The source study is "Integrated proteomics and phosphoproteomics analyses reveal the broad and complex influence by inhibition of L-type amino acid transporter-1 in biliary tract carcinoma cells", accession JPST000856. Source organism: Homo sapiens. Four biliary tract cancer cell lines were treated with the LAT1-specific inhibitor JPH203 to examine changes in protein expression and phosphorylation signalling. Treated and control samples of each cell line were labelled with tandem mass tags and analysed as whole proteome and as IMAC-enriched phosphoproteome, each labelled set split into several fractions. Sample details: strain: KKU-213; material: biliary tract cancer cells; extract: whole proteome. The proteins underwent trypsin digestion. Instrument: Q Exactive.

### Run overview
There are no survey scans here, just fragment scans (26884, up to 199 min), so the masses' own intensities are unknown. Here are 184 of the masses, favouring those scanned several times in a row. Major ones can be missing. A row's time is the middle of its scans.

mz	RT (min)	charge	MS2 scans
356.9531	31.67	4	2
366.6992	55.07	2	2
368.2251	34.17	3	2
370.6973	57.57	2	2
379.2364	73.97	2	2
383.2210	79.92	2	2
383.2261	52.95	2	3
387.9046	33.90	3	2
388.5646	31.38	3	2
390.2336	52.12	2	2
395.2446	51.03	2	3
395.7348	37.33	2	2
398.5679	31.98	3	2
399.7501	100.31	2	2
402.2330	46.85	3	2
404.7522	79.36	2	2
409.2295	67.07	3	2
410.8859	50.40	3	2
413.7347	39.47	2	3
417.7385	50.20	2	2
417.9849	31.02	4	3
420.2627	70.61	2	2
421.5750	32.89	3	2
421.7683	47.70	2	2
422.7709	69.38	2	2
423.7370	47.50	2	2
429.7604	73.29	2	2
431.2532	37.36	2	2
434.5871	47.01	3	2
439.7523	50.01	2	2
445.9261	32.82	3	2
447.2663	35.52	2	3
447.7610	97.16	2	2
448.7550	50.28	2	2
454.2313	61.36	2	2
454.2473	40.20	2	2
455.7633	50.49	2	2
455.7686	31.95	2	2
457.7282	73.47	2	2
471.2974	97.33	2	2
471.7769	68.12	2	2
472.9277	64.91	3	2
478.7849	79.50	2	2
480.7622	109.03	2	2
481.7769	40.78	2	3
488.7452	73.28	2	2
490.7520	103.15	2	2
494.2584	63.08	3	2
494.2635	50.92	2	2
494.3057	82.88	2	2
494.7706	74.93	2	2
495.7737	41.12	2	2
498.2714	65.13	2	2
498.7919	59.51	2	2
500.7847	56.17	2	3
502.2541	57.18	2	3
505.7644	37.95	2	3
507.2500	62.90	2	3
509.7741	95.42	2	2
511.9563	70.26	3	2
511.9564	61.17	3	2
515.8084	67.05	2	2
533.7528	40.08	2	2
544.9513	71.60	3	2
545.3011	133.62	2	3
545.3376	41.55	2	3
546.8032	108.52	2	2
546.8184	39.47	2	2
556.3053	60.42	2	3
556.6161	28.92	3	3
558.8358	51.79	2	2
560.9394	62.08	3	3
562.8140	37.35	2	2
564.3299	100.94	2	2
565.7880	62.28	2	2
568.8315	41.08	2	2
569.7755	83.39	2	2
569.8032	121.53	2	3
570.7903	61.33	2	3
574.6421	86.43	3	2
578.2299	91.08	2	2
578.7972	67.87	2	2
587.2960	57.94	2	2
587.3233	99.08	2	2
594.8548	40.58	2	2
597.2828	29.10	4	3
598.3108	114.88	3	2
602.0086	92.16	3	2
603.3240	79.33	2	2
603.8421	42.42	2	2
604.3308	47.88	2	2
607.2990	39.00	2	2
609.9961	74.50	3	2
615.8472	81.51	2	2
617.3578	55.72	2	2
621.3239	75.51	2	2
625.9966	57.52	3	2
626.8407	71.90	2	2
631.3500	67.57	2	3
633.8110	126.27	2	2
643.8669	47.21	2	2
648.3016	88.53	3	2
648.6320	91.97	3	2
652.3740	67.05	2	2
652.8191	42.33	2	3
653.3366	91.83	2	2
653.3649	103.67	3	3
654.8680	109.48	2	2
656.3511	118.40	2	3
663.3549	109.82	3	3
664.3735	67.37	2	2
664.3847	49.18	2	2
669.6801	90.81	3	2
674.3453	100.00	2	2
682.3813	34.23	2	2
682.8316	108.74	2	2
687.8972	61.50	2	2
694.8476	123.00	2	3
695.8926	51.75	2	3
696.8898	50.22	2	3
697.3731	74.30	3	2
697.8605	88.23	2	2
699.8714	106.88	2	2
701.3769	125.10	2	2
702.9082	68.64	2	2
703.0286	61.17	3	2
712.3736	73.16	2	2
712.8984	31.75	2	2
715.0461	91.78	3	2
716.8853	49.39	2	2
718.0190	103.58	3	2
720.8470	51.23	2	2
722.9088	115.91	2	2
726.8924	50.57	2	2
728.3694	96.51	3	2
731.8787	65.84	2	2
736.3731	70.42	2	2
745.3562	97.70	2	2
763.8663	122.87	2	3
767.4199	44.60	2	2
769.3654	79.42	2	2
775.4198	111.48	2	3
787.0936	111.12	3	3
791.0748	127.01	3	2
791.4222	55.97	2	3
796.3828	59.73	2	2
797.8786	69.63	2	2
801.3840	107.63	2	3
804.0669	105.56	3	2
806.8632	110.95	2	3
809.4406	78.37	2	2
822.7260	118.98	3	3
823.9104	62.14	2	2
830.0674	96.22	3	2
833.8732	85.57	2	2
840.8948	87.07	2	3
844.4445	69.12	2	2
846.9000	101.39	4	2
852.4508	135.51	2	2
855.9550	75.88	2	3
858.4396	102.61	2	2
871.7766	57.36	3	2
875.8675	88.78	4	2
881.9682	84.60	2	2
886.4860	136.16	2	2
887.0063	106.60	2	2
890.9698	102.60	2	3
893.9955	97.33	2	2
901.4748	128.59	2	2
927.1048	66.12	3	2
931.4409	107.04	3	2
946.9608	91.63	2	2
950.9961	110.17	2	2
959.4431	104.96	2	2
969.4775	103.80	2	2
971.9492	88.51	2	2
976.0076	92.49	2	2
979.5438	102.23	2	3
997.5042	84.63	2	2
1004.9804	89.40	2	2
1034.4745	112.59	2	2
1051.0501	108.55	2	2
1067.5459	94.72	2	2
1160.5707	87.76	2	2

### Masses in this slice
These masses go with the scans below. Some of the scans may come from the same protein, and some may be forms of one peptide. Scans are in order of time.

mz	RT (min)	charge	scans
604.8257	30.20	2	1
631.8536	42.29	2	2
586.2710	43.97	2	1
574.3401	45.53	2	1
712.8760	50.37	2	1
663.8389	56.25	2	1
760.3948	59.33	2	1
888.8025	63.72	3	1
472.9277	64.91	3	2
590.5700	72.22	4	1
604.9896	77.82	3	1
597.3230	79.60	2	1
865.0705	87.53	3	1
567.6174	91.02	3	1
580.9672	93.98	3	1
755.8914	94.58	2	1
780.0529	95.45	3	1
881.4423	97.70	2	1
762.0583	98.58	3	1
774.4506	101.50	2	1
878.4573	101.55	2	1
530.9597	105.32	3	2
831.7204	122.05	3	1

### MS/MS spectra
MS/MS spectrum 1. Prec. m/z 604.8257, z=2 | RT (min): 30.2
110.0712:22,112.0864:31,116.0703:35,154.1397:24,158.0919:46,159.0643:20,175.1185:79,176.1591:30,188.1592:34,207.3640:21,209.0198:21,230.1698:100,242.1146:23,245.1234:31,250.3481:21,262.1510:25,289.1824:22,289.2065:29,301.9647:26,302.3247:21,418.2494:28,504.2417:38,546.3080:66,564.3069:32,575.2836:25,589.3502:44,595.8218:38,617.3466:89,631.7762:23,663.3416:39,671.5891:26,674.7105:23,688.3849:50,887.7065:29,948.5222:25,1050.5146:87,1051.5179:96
Possible peptides:
- [TMT6plex]-STQAATASSR	firm
What each peak is: immonium R-NH3 (112.09), y1-NH3 (158.09), y1 (175.12), tag ion (230.17), y2-NH3 (245.12), y2 (262.15), a1 (289.21), b2 (418.25), y5-NH3 (504.24), b3 (546.31), y6-NH3 (575.28), a4 (589.35), precursor-H2O++ (595.82), b4 (617.35), y7 (663.34), b5 (688.38)

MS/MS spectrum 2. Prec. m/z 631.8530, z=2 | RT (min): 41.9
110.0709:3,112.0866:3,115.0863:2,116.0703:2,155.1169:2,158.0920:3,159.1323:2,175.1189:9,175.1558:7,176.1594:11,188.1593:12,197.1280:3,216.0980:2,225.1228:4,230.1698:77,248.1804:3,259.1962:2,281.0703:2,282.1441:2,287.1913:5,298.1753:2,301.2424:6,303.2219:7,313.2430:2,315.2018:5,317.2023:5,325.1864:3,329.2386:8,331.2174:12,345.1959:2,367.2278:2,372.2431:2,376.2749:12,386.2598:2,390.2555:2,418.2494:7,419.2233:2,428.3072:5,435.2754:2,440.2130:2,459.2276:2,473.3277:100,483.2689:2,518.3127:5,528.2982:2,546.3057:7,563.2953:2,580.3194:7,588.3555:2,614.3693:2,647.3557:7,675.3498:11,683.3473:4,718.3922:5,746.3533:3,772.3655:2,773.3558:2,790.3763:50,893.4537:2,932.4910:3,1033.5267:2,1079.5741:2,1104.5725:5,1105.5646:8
Possible peptides:
- [TMT6plex]-TSQEDPK[TMT6plex]	firm
What each peak is: int SQ (216.10), tag ion (230.17), a1 (303.22), b1 (331.22), y1 (376.27), a2 (390.26), b2 (418.25), y2 (473.33), a3 (518.31), b3-H2O (528.30), b3 (546.31), y3 (588.36), a4 (647.36), b4 (675.35), b5-H2O (772.37), b5-NH3 (773.36), b5 (790.38), y6 (932.49)

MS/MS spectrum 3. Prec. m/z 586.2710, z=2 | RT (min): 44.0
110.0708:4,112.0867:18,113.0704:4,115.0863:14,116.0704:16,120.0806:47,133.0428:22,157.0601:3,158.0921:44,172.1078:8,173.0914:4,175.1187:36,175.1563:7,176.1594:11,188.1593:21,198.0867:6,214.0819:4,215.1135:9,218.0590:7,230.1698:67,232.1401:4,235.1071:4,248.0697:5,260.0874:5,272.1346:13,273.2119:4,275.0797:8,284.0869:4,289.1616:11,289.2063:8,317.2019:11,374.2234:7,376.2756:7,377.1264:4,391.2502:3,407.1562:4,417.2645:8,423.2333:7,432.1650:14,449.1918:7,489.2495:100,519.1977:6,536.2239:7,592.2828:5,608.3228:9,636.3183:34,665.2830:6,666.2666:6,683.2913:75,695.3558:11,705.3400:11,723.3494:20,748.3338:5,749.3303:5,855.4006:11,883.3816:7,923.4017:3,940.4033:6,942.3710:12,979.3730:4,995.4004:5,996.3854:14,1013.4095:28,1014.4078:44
Possible peptides:
- [TMT6plex]-SGDFSC[Carbamidomethyl]GGR	firm
What each peak is: immonium R-NH3 (112.09), immonium F (120.08), immonium C(cam) (133.04), y1-NH3 (158.09), y1 (175.12), y2-NH3 (215.11), int C[Carbamidomethyl]G (218.06), tag ion (230.17), y2 (232.14), int FS (235.11), int SC[Carbamidomethyl] (248.07), y3-NH3 (272.13), int C[Carbamidomethyl]GG (275.08), y3 (289.16), a1 (289.21), b1 (317.20), b2 (374.22), int GDFS (407.16), y4-NH3 (432.17), y4 (449.19), b3 (489.25), y5-NH3 (519.20), y5 (536.22), a4 (608.32), b4 (636.32), y6-H2O (665.28), y6-NH3 (666.27), y6 (683.29), a5 (695.36), b5-H2O (705.34), b5 (723.35), b6 (883.38), b7 (940.40)

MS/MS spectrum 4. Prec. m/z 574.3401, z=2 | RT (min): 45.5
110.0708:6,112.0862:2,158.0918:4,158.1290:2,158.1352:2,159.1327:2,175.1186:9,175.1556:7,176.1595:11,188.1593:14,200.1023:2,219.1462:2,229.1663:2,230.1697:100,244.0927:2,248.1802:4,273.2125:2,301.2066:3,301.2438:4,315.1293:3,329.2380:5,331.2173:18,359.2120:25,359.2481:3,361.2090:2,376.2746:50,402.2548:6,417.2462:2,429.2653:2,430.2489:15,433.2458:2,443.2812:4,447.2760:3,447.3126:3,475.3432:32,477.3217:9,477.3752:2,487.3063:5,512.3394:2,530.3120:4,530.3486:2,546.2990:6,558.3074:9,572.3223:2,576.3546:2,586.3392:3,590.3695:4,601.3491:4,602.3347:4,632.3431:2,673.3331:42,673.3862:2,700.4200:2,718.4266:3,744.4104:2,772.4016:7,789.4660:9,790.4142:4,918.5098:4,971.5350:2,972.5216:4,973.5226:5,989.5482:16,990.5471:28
Possible peptides:
- [TMT6plex]-EAAAEAK[TMT6plex]	tentative
What each peak is: tag ion (230.17), a1 (331.22), b1 (359.21), y1-NH3 (359.25), y1 (376.27), a2 (402.25), b2 (430.25), y2 (447.31), b4 (572.32), y3 (576.35), y5-H2O (700.42), y5 (718.43), a6 (744.41), b6 (772.40), y6 (789.47)

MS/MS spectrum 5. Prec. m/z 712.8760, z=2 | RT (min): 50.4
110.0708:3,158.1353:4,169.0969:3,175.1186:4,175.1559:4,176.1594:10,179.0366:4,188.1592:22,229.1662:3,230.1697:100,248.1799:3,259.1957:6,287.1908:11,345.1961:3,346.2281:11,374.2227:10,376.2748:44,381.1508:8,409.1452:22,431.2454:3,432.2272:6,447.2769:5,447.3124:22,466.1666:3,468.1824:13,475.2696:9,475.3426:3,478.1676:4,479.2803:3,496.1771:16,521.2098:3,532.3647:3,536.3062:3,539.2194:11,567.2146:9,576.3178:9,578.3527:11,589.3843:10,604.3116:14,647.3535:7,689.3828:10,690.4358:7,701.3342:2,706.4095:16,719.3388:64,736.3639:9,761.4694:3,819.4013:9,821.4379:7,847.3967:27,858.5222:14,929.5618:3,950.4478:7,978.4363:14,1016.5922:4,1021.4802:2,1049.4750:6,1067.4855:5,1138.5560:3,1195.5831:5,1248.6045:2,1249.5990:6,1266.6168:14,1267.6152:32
Possible peptides:
- [TMT6plex]-GSTEDQMAK[TMT6plex]	firm
What each peak is: tag ion (230.17), a1 (259.20), b1 (287.19), y4-NH3++ (345.20), a2 (346.23), b2 (374.22), y1 (376.27), a3 (447.28), y2 (447.31), b3 (475.27), a4 (576.32), y3 (578.35), b4 (604.31), y4-NH3 (689.38), b5-H2O (701.33), y4 (706.41), b5 (719.34), a6 (819.40), y5 (821.44), b6 (847.40), a7 (950.45), b7 (978.44), a8 (1021.48), b8 (1049.48), y8 (1138.56)

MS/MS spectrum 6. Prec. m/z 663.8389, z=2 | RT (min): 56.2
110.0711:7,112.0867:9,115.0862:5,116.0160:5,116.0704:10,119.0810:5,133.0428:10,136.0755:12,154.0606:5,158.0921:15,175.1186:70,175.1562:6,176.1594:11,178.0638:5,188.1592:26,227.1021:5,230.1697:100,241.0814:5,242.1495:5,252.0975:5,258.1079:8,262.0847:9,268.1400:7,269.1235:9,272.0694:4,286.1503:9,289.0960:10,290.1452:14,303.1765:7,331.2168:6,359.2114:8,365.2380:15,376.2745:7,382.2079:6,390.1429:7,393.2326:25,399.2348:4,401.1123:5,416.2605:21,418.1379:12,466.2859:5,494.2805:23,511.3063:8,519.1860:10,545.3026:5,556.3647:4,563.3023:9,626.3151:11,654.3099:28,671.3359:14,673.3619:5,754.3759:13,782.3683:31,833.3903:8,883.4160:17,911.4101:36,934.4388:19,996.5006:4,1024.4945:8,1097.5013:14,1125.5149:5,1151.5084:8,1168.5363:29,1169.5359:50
Possible peptides:
- [TMT6plex]-YTC[Carbamidomethyl]QELQR	firm
What each peak is: immonium R-NH3 (112.09), immonium C(cam) (133.04), immonium Y (136.08), y1-NH3 (158.09), y1 (175.12), tag ion (230.17), int LQ (242.15), int QE (258.11), int TC[Carbamidomethyl] (262.08), y2-NH3 (286.15), int C[Carbamidomethyl]Q (289.10), y2 (303.18), a1 (365.24), int TC[Carbamidomethyl]Q (390.14), b1 (393.23), y3-NH3 (399.23), y3 (416.26), int C[Carbamidomethyl]QE (418.14), a2 (466.29), b2 (494.28), int TC[Carbamidomethyl]QE (519.19), y4 (545.30), a3 (626.32), b3 (654.31), y5 (673.36), a4 (754.38), b4 (782.37), y6 (833.39), a5 (883.42), b5 (911.41), y7 (934.44), a6 (996.50), b6 (1024.49)

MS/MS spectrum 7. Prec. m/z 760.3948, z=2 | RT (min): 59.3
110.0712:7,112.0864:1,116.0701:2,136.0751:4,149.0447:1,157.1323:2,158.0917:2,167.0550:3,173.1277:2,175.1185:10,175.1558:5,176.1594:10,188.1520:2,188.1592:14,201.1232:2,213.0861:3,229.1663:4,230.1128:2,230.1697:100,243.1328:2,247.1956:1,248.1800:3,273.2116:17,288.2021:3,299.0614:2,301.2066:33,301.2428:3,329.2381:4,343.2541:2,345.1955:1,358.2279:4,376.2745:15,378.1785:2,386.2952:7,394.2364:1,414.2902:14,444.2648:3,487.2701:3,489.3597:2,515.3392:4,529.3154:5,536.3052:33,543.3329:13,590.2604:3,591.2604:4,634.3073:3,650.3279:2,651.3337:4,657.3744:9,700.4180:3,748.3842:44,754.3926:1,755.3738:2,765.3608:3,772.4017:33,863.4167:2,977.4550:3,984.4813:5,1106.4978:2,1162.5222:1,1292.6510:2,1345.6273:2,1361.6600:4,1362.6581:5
Possible peptides:
- [TMT6plex]-ALENDPDC[Carbamidomethyl]K[TMT6plex]	firm
What each peak is: int DP (213.09), tag ion (230.17), int LE (243.13), a1 (273.21), b1 (301.21), y1 (376.27), a2 (386.30), b2 (414.29), a3 (515.34), y2 (536.31), b3 (543.33), y3-NH3 (634.31), y3 (651.33), b4 (657.37), y4 (748.38), b5-H2O (754.39), b5-NH3 (755.37), b5 (772.40), y5 (863.42), y6 (977.46), b7 (984.48), y7 (1106.50)

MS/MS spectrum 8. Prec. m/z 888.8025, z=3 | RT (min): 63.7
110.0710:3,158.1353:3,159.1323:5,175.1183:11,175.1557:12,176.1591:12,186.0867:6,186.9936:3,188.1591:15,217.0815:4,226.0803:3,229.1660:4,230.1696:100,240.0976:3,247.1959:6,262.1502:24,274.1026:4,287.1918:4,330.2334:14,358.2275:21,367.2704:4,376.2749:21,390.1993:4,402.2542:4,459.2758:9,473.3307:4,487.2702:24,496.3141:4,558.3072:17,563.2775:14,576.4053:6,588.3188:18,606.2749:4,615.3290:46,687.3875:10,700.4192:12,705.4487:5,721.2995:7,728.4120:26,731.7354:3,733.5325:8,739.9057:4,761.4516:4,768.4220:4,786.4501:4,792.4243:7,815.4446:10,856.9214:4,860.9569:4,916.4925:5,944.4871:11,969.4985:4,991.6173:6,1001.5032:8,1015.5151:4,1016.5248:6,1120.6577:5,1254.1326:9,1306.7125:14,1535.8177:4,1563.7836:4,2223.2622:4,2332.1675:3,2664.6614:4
Possible peptides:
- [TMT6plex]-QEAGISEGQGTAGEEEEK[TMT6plex]K[TMT6plex]	firm
What each peak is: int GQ (186.09), int SE (217.08), tag ion (230.17), int SEG (274.10), a1 (330.23), b1 (358.23), y2++ (367.27), y1 (376.27), a2 (459.28), b2 (487.27), y4++ (496.31), b3 (558.31), b4 (615.33), a5 (700.42), b5 (728.41), y2 (733.53), y9++ (739.91), y10++ (768.42), b6 (815.44), y12++ (860.96), a7 (916.49), b7 (944.49), y4 (991.62), b8 (1001.50), y15-H2O++ (1016.52), y5 (1120.66), y7 (1306.71), y10 (1535.82)

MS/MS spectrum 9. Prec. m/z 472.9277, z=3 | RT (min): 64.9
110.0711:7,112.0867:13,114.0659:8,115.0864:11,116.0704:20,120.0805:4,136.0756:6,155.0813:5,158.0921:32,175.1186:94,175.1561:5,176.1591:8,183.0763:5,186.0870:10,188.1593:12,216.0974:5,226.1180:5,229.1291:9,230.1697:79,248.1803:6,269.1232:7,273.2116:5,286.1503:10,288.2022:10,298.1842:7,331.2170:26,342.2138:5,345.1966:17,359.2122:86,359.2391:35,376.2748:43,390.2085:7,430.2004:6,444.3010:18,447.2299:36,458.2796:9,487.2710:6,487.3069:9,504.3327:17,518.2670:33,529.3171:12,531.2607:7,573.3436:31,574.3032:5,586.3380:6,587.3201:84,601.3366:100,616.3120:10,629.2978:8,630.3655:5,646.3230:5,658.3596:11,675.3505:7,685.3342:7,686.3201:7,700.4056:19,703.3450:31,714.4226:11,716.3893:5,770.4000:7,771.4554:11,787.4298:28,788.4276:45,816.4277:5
Possible peptides:
- [TMT6plex]-ELEIGQAGSQR	firm
What each peak is: immonium R-NH3 (112.09), y1-NH3 (158.09), y1 (175.12), int GQ (186.09), int SQ (216.10), tag ion (230.17), y2-NH3 (286.15), a1 (331.22), b1 (359.21), y3 (390.21), y4-NH3 (430.20), a2 (444.30), y4 (447.23), y5 (518.27), a3 (573.34), b3 (601.34), y6-NH3 (629.30), y6 (646.32), y7-H2O (685.33), y7-NH3 (686.32), y7 (703.35), b4 (714.42), y8 (816.43)

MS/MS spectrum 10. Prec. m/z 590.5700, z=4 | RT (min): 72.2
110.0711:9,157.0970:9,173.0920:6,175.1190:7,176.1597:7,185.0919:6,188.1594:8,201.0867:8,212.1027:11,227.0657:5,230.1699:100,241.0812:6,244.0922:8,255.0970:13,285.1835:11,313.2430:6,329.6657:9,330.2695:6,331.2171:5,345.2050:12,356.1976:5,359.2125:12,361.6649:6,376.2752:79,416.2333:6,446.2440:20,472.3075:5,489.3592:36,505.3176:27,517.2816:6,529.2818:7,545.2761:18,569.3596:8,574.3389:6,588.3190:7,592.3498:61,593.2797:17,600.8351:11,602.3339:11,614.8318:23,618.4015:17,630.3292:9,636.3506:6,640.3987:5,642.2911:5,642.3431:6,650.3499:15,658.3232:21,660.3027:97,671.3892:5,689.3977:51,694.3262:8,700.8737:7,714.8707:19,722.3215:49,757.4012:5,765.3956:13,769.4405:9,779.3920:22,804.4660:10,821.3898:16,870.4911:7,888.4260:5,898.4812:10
Possible peptides:
- [TMT6plex]-EGEDPNK[TMT6plex]AEELPSEK[TMT6plex]	firm
What each peak is: int PS-CO (157.10), int AE-CO (173.09), int PS (185.09), int AE (201.09), int PN (212.10), tag ion (230.17), a1 (331.22), y4++ (345.21), b1 (359.21), y1 (376.28), b2 (416.23), int NK[TMT6plex] (472.31), y2 (505.32), a3 (517.28), b3 (545.28), int PNK[TMT6plex] (569.36), y3-H2O (574.34), y3 (592.35), b7++ (614.83), int PNK[TMT6plex]A (640.40), b4-H2O (642.29), b8++ (650.35), b4 (660.30), y4-H2O (671.39), y4 (689.40), b9++ (714.87), int PNK[TMT6plex]AE (769.44), b10++ (779.39), int PNK[TMT6plex]AEE (898.48)

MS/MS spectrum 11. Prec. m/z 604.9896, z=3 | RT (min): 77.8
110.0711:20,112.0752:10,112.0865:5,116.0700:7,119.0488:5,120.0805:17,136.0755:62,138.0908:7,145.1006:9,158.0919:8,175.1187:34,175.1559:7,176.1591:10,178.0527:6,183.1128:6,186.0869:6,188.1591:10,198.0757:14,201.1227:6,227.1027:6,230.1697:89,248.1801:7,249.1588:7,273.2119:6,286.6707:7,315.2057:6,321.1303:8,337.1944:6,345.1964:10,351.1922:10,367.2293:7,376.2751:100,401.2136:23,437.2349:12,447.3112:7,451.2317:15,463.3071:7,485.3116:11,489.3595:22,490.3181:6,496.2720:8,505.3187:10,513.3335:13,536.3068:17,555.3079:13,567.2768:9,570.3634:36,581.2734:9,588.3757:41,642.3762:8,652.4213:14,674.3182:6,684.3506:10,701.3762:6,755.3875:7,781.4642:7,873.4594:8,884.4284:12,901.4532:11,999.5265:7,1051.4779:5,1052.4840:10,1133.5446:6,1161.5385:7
Possible peptides:
- [TMT6plex]-ARDEAEMEYLK[TMT6plex]	firm
What each peak is: immonium R-NH3 (112.09), immonium Y (136.08), tag ion (230.17), a1 (273.21), b3++ (286.67), b4++ (351.19), y1 (376.28), b6++ (451.23), y2 (489.36), b3-NH3 (555.31), b8++ (581.27), y3 (652.42), b4-NH3 (684.35), b4 (701.38), b5-NH3 (755.39), y4 (781.46), a6 (873.46), b6-NH3 (884.43), b6 (901.45), a8 (1133.54), b8 (1161.54)

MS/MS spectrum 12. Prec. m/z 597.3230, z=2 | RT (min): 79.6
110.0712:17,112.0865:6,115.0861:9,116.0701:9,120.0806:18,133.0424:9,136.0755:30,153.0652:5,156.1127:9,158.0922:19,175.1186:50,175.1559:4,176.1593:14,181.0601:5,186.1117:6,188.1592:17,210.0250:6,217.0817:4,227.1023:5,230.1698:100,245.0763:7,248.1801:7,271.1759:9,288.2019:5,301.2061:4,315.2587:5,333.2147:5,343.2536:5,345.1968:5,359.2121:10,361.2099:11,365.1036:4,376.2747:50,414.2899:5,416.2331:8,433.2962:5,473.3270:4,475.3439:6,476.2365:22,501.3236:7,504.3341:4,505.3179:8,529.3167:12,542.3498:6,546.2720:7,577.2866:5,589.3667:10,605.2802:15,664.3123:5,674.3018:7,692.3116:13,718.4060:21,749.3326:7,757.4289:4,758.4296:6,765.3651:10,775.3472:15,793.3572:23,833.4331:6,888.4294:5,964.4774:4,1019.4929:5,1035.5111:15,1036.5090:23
Possible peptides:
- [TMT6plex]-MDESTLLR	firm
What each peak is: immonium R-NH3 (112.09), y1-NH3 (158.09), y1 (175.12), tag ion (230.17), y2-NH3 (271.18), y2 (288.20), a1 (333.21), b1 (361.21), b2 (476.24), a3 (577.29), y5 (589.37), b3 (605.28), a4 (664.31), b4-H2O (674.30), b4 (692.31), y6 (718.41), a5 (765.37), b5-H2O (775.35), b5 (793.36), y7 (833.43), b6-H2O (888.43)

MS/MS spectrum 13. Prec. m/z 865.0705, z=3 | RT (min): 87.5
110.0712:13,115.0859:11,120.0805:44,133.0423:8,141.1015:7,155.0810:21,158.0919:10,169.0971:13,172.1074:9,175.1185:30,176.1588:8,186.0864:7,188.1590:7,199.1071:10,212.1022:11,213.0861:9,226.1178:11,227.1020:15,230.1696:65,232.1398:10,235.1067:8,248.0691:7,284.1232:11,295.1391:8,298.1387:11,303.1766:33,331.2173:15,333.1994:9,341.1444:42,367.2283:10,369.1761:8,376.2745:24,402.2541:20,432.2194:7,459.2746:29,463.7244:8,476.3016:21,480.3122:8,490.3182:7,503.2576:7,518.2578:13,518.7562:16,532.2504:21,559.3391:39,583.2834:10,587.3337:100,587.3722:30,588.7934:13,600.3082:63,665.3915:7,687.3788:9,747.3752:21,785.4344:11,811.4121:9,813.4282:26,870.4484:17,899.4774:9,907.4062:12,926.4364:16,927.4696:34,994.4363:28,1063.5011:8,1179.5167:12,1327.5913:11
Possible peptides:
- [TMT6plex]-TAGQPEGGPGADFGQSC[Carbamidomethyl]FPAEAGR	firm
What each peak is: immonium F (120.08), immonium C(cam) (133.04), int PA-CO (141.10), int GP (155.08), y1-NH3 (158.09), int PA (169.10), y1 (175.12), int GQ (186.09), int PE-CO (199.11), int GGP (212.10), int QP (226.12), int PE (227.10), tag ion (230.17), y2 (232.14), int SC[Carbamidomethyl] (248.07), int PEG (284.12), int PAE (298.14), y3 (303.18), b1 (331.22), int PEGG (341.14), int PAEA (369.18), b2 (402.25), y4 (432.22), b3 (459.27), y5 (503.26), a4 (559.34), y6-NH3 (583.28), b4 (587.33), y6 (600.31), y7 (747.38), a6 (785.43), b6 (813.43), b7 (870.45), a8 (899.48), y8 (907.41), b8 (927.47), y9 (994.44), y11 (1179.52)

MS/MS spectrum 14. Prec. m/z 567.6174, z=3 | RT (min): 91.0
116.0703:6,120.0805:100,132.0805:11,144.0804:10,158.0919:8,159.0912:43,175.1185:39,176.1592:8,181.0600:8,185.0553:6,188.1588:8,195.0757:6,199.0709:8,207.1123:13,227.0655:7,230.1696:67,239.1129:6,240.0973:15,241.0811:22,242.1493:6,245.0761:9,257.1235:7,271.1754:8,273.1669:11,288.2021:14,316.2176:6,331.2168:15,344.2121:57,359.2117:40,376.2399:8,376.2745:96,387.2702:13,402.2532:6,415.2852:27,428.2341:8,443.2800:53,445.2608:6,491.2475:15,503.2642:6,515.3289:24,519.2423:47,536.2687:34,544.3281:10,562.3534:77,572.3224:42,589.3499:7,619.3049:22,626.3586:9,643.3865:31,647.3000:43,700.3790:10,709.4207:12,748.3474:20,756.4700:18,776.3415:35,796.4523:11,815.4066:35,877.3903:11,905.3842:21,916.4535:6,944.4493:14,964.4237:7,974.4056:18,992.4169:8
Possible peptides:
- [TMT6plex]-EC[Carbamidomethyl]QEESFWK[TMT6plex]	firm
What each peak is: immonium F (120.08), immonium W (159.09), tag ion (230.17), y2-NH3++ (273.17), a1 (331.22), b1 (359.21), y1 (376.27), a2 (491.25), b2 (519.24), y2 (562.35), a3 (619.30), b3 (647.30), y3 (709.42), a4 (748.35), b4 (776.34), y4 (796.45), a5 (877.39), b5 (905.38), a6 (964.42), b6-H2O (974.41), b6 (992.42)

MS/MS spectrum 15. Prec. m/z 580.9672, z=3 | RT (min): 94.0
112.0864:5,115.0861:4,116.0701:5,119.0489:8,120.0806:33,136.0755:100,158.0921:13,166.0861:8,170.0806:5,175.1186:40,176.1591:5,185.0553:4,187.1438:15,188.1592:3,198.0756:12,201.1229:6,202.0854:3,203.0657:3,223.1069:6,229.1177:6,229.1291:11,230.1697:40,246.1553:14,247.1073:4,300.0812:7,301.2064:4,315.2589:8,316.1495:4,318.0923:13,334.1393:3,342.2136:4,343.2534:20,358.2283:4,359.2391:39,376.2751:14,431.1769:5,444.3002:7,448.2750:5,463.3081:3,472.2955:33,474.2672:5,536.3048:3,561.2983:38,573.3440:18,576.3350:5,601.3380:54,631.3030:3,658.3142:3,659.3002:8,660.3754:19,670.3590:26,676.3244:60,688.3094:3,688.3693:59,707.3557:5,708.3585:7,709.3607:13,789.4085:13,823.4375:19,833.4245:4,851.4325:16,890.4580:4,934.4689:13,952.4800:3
Possible peptides:
- [TMT6plex]-LEESYTLN[Deamidated]SDLAR	firm
What each peak is: immonium R-NH3 (112.09), immonium Y (136.08), y1-NH3 (158.09), y1 (175.12), int N[Deamidated]S-H2O (185.06), int LN[Deamidated]-CO (201.12), int N[Deamidated]S (203.07), int LN[Deamidated] (229.12), y2-NH3 (229.13), tag ion (230.17), y2 (246.16), int N[Deamidated]SD-H2O (300.08), a1 (315.26), int LN[Deamidated]S (316.15), int N[Deamidated]SD (318.09), y3-NH3 (342.21), b1 (343.25), y3 (359.24), int LN[Deamidated]SD (431.18), a2 (444.30), b2 (472.30), y4 (474.27), y5 (561.30), a3 (573.34), b3 (601.34), y6-H2O (658.31), y6-NH3 (659.30), a4 (660.38), b4-H2O (670.36), y6 (676.32), b4 (688.37), y7 (789.41), a5 (823.44), b5-H2O (833.42), b5 (851.43), y8 (890.46), b6-H2O (934.47), b6 (952.48)

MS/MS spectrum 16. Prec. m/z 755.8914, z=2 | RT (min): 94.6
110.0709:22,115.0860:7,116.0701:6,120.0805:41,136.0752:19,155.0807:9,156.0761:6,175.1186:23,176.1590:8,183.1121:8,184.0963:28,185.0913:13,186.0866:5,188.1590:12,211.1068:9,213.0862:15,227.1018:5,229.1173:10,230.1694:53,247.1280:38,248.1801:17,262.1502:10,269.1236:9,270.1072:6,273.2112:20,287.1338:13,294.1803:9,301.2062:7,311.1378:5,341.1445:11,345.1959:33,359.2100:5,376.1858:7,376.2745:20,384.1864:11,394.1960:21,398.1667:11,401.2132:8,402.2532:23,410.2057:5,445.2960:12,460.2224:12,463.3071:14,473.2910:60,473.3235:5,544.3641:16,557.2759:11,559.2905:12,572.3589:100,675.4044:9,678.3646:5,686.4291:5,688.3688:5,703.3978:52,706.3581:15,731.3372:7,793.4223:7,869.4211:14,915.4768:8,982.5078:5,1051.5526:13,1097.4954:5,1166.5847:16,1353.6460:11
Possible peptides:
- [TMT6plex]-N[Deamidated]DVFYLQPER	firm
What each peak is: immonium F (120.08), immonium Y (136.08), y1 (175.12), tag ion (230.17), y2-NH3 (287.13), b1 (345.20), y3-NH3 (384.19), y3 (401.21), int VFY (410.21), b2 (460.22), b3 (559.29), a4 (678.36), b4 (706.36), b5 (869.42), b6 (982.51), y8 (1051.55), y9 (1166.58)

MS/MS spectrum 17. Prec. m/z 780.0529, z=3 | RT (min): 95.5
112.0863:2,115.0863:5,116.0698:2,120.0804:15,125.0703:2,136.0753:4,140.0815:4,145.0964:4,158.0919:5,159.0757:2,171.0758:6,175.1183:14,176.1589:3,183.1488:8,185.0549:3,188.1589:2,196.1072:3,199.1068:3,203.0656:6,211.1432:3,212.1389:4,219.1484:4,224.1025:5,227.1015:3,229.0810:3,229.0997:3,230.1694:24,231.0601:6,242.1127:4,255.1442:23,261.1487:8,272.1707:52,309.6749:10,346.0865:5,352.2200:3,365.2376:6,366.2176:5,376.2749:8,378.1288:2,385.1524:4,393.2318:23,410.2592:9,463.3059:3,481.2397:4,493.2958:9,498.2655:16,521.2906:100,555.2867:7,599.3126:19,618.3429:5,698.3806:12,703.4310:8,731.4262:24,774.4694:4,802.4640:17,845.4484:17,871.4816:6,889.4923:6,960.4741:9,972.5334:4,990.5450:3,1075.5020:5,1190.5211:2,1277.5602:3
Possible peptides:
- [TMT6plex]-YQPLASTASDN[Deamidated]DFVTPEPR	firm
What each peak is: immonium R-NH3 (112.09), immonium F (120.08), immonium Y (136.08), y1-NH3 (158.09), int AS (159.08), y1 (175.12), int PL-CO (183.15), int SD-H2O (185.05), int TP (199.11), int SD (203.07), int PL (211.14), int PE (227.10), tag ion (230.17), int DN[Deamidated] (231.06), y2-NH3 (255.14), y2 (272.17), int DN[Deamidated]D (346.09), a1 (365.24), int N[Deamidated]DF (378.13), b1 (393.23), y4-NH3 (481.24), a2 (493.30), y4 (498.27), b2 (521.29), y5 (599.31), b3 (618.34), y6 (698.38), a4 (703.43), b4 (731.43), a5 (774.47), b5 (802.46), y7 (845.45), b6-H2O (871.48), b6 (889.49), y8 (960.47), b7-H2O (972.53), b7 (990.55), y9 (1075.50), y10 (1190.52), y11 (1277.56)

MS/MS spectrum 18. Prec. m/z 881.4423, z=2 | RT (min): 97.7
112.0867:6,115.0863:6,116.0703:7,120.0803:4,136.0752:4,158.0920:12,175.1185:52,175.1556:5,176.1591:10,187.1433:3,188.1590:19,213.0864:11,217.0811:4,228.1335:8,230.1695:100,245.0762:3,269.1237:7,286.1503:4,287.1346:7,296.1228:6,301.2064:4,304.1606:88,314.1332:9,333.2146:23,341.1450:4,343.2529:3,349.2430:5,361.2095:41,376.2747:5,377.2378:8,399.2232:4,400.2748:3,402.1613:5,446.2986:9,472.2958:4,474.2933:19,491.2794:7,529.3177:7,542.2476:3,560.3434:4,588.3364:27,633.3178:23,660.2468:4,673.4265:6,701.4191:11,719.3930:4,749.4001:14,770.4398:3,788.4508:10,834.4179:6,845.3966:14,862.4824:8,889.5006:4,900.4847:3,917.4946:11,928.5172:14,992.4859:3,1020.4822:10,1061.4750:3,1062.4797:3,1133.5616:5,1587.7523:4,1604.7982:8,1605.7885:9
Possible peptides:
- [TMT6plex]-MINLSEPDTIDER	good
What each peak is: immonium R-NH3 (112.09), y1-NH3 (158.09), y1 (175.12), int PD (213.09), int SE (217.08), int IN (228.13), tag ion (230.17), int DE (245.08), y2-H2O (286.15), y2-NH3 (287.13), int SEP-H2O (296.12), y2 (304.16), int SEP (314.13), a1 (333.21), b1 (361.21), y3-NH3 (402.16), a2 (446.30), b2 (474.29), int PDTID (542.25), a3 (560.34), b3 (588.34), y5 (633.32), a4 (673.43), b4 (701.42), b5-H2O (770.44), b5 (788.45), y7 (845.40), a6 (889.50), b6 (917.49), y9 (1061.48), y9 isotope (1062.48)

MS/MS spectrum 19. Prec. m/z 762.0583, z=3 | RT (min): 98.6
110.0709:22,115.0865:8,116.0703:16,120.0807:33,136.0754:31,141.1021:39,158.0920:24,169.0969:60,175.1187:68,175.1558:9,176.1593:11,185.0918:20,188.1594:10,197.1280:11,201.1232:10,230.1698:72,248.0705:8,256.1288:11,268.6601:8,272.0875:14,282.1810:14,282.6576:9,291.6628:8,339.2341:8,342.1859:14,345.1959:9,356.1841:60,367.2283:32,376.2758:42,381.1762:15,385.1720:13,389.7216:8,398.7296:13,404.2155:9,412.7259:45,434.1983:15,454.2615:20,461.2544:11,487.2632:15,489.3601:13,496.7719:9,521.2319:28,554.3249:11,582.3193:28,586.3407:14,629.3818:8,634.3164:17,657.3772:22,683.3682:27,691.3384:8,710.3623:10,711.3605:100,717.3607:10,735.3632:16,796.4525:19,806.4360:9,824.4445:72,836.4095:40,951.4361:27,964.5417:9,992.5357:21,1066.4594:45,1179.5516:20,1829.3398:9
Possible peptides:
- [TMT6plex]-HSQELPAILDDTTLSGSDR	firm
What each peak is: immonium H (110.07), int PA-CO (141.10), y1-NH3 (158.09), int PA (169.10), y1 (175.12), int LS (201.12), tag ion (230.17), int LPA (282.18), b3-H2O++ (282.66), b3++ (291.66), a1 (339.23), b4++ (356.18), b1 (367.23), b5-NH3++ (404.22), b5++ (412.73), y4 (434.20), b2 (454.26), b6++ (461.25), b7++ (496.77), y5 (521.23), a3 (554.32), b3 (582.32), y6 (634.32), a4 (683.37), b4 (711.36), y7 (735.36), a5 (796.45), b5-H2O (806.44), b5 (824.44), y8 (836.41), y9 (951.44), a7 (964.54), b7 (992.54), y10 (1066.46), y11 (1179.55)

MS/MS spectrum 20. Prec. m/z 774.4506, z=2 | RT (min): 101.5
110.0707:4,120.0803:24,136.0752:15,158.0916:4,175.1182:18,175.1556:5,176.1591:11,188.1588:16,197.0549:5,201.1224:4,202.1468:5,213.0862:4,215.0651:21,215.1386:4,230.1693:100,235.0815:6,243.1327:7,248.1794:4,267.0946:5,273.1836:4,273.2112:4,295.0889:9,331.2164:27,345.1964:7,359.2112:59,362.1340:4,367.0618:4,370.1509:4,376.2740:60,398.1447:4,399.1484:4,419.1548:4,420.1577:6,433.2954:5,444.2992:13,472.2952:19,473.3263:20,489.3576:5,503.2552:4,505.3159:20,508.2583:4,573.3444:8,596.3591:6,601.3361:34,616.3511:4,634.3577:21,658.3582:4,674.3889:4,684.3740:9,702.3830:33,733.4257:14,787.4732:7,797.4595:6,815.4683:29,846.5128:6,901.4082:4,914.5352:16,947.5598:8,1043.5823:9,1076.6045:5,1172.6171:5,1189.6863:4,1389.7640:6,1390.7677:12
Possible peptides:
- [TMT6plex]-EIETLVEEK[TMT6plex]	firm
What each peak is: int TL (215.14), tag ion (230.17), int IE (243.13), a1 (331.22), b1 (359.21), y1 (376.27), a2 (444.30), b2 (472.30), y2 (505.32), a3 (573.34), b3 (601.34), y3-H2O (616.35), y3 (634.36), a4 (674.39), b4-H2O (684.37), b4 (702.38), y4 (733.43), a5 (787.47), b5-H2O (797.46), b5 (815.47), y5 (846.51), b6 (914.54), y6 (947.56), b7 (1043.58), y7 (1076.60), b8 (1172.62), y8 (1189.69)

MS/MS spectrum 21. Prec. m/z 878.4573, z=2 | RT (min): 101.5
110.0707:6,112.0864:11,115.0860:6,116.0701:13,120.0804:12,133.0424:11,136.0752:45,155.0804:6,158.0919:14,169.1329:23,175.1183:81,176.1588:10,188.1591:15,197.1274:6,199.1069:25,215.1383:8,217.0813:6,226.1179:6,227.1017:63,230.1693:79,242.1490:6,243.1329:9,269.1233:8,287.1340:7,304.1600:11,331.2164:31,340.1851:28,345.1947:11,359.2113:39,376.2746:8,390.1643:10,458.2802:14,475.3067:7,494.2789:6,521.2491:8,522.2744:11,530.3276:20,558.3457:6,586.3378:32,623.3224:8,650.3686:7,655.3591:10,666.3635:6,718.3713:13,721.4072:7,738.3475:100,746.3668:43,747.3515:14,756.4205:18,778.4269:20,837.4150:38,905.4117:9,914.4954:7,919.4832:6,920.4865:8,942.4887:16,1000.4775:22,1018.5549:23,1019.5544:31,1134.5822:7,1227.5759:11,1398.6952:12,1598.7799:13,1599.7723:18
Possible peptides:
- [TMT6plex]-EYTDVYPEIIER	firm
What each peak is: immonium R-NH3 (112.09), immonium Y (136.08), y1-NH3 (158.09), y1 (175.12), int PE-CO (199.11), int EI-CO (215.14), int TD (217.08), int PE (227.10), tag ion (230.17), int EI (243.13), y2-NH3 (287.13), y2 (304.16), a1 (331.22), int PEI (340.19), b1 (359.21), int YPE (390.16), a2 (494.28), b2 (522.27), y4 (530.33), b3 (623.32), b4 (738.35), y6 (756.42), b5 (837.42), y7 (919.48), b6 (1000.48), y8 (1018.55)

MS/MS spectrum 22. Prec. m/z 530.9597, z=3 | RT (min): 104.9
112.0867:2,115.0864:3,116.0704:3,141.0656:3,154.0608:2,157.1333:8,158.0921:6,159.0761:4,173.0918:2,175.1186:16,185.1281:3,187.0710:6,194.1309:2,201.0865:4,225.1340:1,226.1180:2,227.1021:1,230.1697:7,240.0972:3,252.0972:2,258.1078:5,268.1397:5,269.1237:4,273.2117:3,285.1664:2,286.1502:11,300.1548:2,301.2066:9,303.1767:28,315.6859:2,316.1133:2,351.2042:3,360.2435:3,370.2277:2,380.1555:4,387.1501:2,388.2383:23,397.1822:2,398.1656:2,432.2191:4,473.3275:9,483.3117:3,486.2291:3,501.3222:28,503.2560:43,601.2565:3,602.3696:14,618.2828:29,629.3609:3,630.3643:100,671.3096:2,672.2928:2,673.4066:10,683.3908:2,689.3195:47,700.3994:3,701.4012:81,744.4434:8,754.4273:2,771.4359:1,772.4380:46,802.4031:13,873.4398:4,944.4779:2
Possible peptides: no peptide assigned

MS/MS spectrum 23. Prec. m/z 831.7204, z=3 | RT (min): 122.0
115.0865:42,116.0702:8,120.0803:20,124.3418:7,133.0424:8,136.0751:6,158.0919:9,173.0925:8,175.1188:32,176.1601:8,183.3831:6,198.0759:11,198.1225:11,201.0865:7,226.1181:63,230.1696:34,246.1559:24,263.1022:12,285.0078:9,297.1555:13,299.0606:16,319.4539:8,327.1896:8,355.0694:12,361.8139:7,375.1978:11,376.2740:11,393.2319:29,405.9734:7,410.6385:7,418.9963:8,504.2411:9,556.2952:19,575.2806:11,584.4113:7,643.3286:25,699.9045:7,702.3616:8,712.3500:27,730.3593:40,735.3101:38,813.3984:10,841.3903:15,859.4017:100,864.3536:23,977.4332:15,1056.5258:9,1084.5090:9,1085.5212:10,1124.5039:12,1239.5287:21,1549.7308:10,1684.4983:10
Possible peptides:
- [TMT6plex]-YYSSEPQAVDFLEC[Carbamidomethyl]AEEAR	firm
What each peak is: immonium F (120.08), immonium C(cam) (133.04), immonium Y (136.08), y1-NH3 (158.09), int AE-CO (173.09), y1 (175.12), int PQ-CO (198.12), int AE (201.09), int PQ (226.12), tag ion (230.17), y2 (246.16), int DF (263.10), int PQA (297.16), y3 (375.20), b1 (393.23), y4 (504.24), b2 (556.30), y5 (575.28), b3 (643.33), a4 (702.36), b4-H2O (712.35), b4 (730.36), y6 (735.31), b5-H2O (841.39), b5 (859.40), y7 (864.35), y8 (977.43), a7 (1056.53), b7 (1084.51), b7 isotope (1085.52), y9 (1124.50), y10 (1239.53)

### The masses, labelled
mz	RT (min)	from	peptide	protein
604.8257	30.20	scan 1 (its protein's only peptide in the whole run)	[TMT6plex]-STQAATASSR	GATM (rests on one peptide)
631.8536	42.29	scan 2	[TMT6plex]-TSQEDPK[TMT6plex]	NCAPD2
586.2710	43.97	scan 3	[TMT6plex]-SGDFSC[Carbamidomethyl]GGR	LDLR
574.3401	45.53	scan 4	[TMT6plex]-EAAAEAK[TMT6plex] (only a guess)	MAGED2 (or a close relative), if the peptide is right
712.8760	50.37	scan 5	[TMT6plex]-GSTEDQMAK[TMT6plex]	SERPINB2
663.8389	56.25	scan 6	[TMT6plex]-YTC[Carbamidomethyl]QELQR	THOC5
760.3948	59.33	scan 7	[TMT6plex]-ALENDPDC[Carbamidomethyl]K[TMT6plex]	PLS1
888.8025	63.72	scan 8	[TMT6plex]-QEAGISEGQGTAGEEEEK[TMT6plex]K[TMT6plex]	DENR
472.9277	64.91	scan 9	[TMT6plex]-ELEIGQAGSQR	NCAPD2
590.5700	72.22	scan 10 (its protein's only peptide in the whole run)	[TMT6plex]-EGEDPNK[TMT6plex]AEELPSEK[TMT6plex]	ZNF622 (rests on one peptide)
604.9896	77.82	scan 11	[TMT6plex]-ARDEAEMEYLK[TMT6plex]	NF2
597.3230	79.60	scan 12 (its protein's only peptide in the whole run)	[TMT6plex]-MDESTLLR	TRABD (rests on one peptide)
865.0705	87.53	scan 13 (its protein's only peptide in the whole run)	[TMT6plex]-TAGQPEGGPGADFGQSC[Carbamidomethyl]FPAEAGR	USP10 (rests on one peptide)
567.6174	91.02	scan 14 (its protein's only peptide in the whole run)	[TMT6plex]-EC[Carbamidomethyl]QEESFWK[TMT6plex]	OCIAD2 (rests on one peptide)
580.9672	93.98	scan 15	[TMT6plex]-LEESYTLN[Deamidated]SDLAR	SERPINB1
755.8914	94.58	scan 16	[TMT6plex]-N[Deamidated]DVFYLQPER	ZMYM4 (or a close relative)
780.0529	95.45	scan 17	[TMT6plex]-YQPLASTASDN[Deamidated]DFVTPEPR	NCAPD2
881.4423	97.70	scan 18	[TMT6plex]-MINLSEPDTIDER	PLS1
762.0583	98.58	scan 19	[TMT6plex]-HSQELPAILDDTTLSGSDR	NCAPD2
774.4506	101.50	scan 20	[TMT6plex]-EIETLVEEK[TMT6plex]	P3H1
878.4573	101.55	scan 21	[TMT6plex]-EYTDVYPEIIER	MAGED2 (or a close relative)
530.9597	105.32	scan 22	unknown	-
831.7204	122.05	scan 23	[TMT6plex]-YYSSEPQAVDFLEC[Carbamidomethyl]AEEAR	SERPINB2

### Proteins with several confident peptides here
- Scans 2, 9, 17 and 19: 4 peptides of Condensin complex subunit 1 (NCAPD2, Q15021). These scans cover residues 92-110, 906-912, 1302-1312 and 1325-1343 of its 1401 residues.
- Scans 5 and 23: 2 peptides of Plasminogen activator inhibitor 2 (SERPINB2, P05120). These scans cover residues 48-56 and 148-166 of its 415 residues.
- Scans 7 and 18: 2 peptides of Plastin-1 (PLS1, Q14651). These scans cover residues 135-143 and 168-180 of its 629 residues.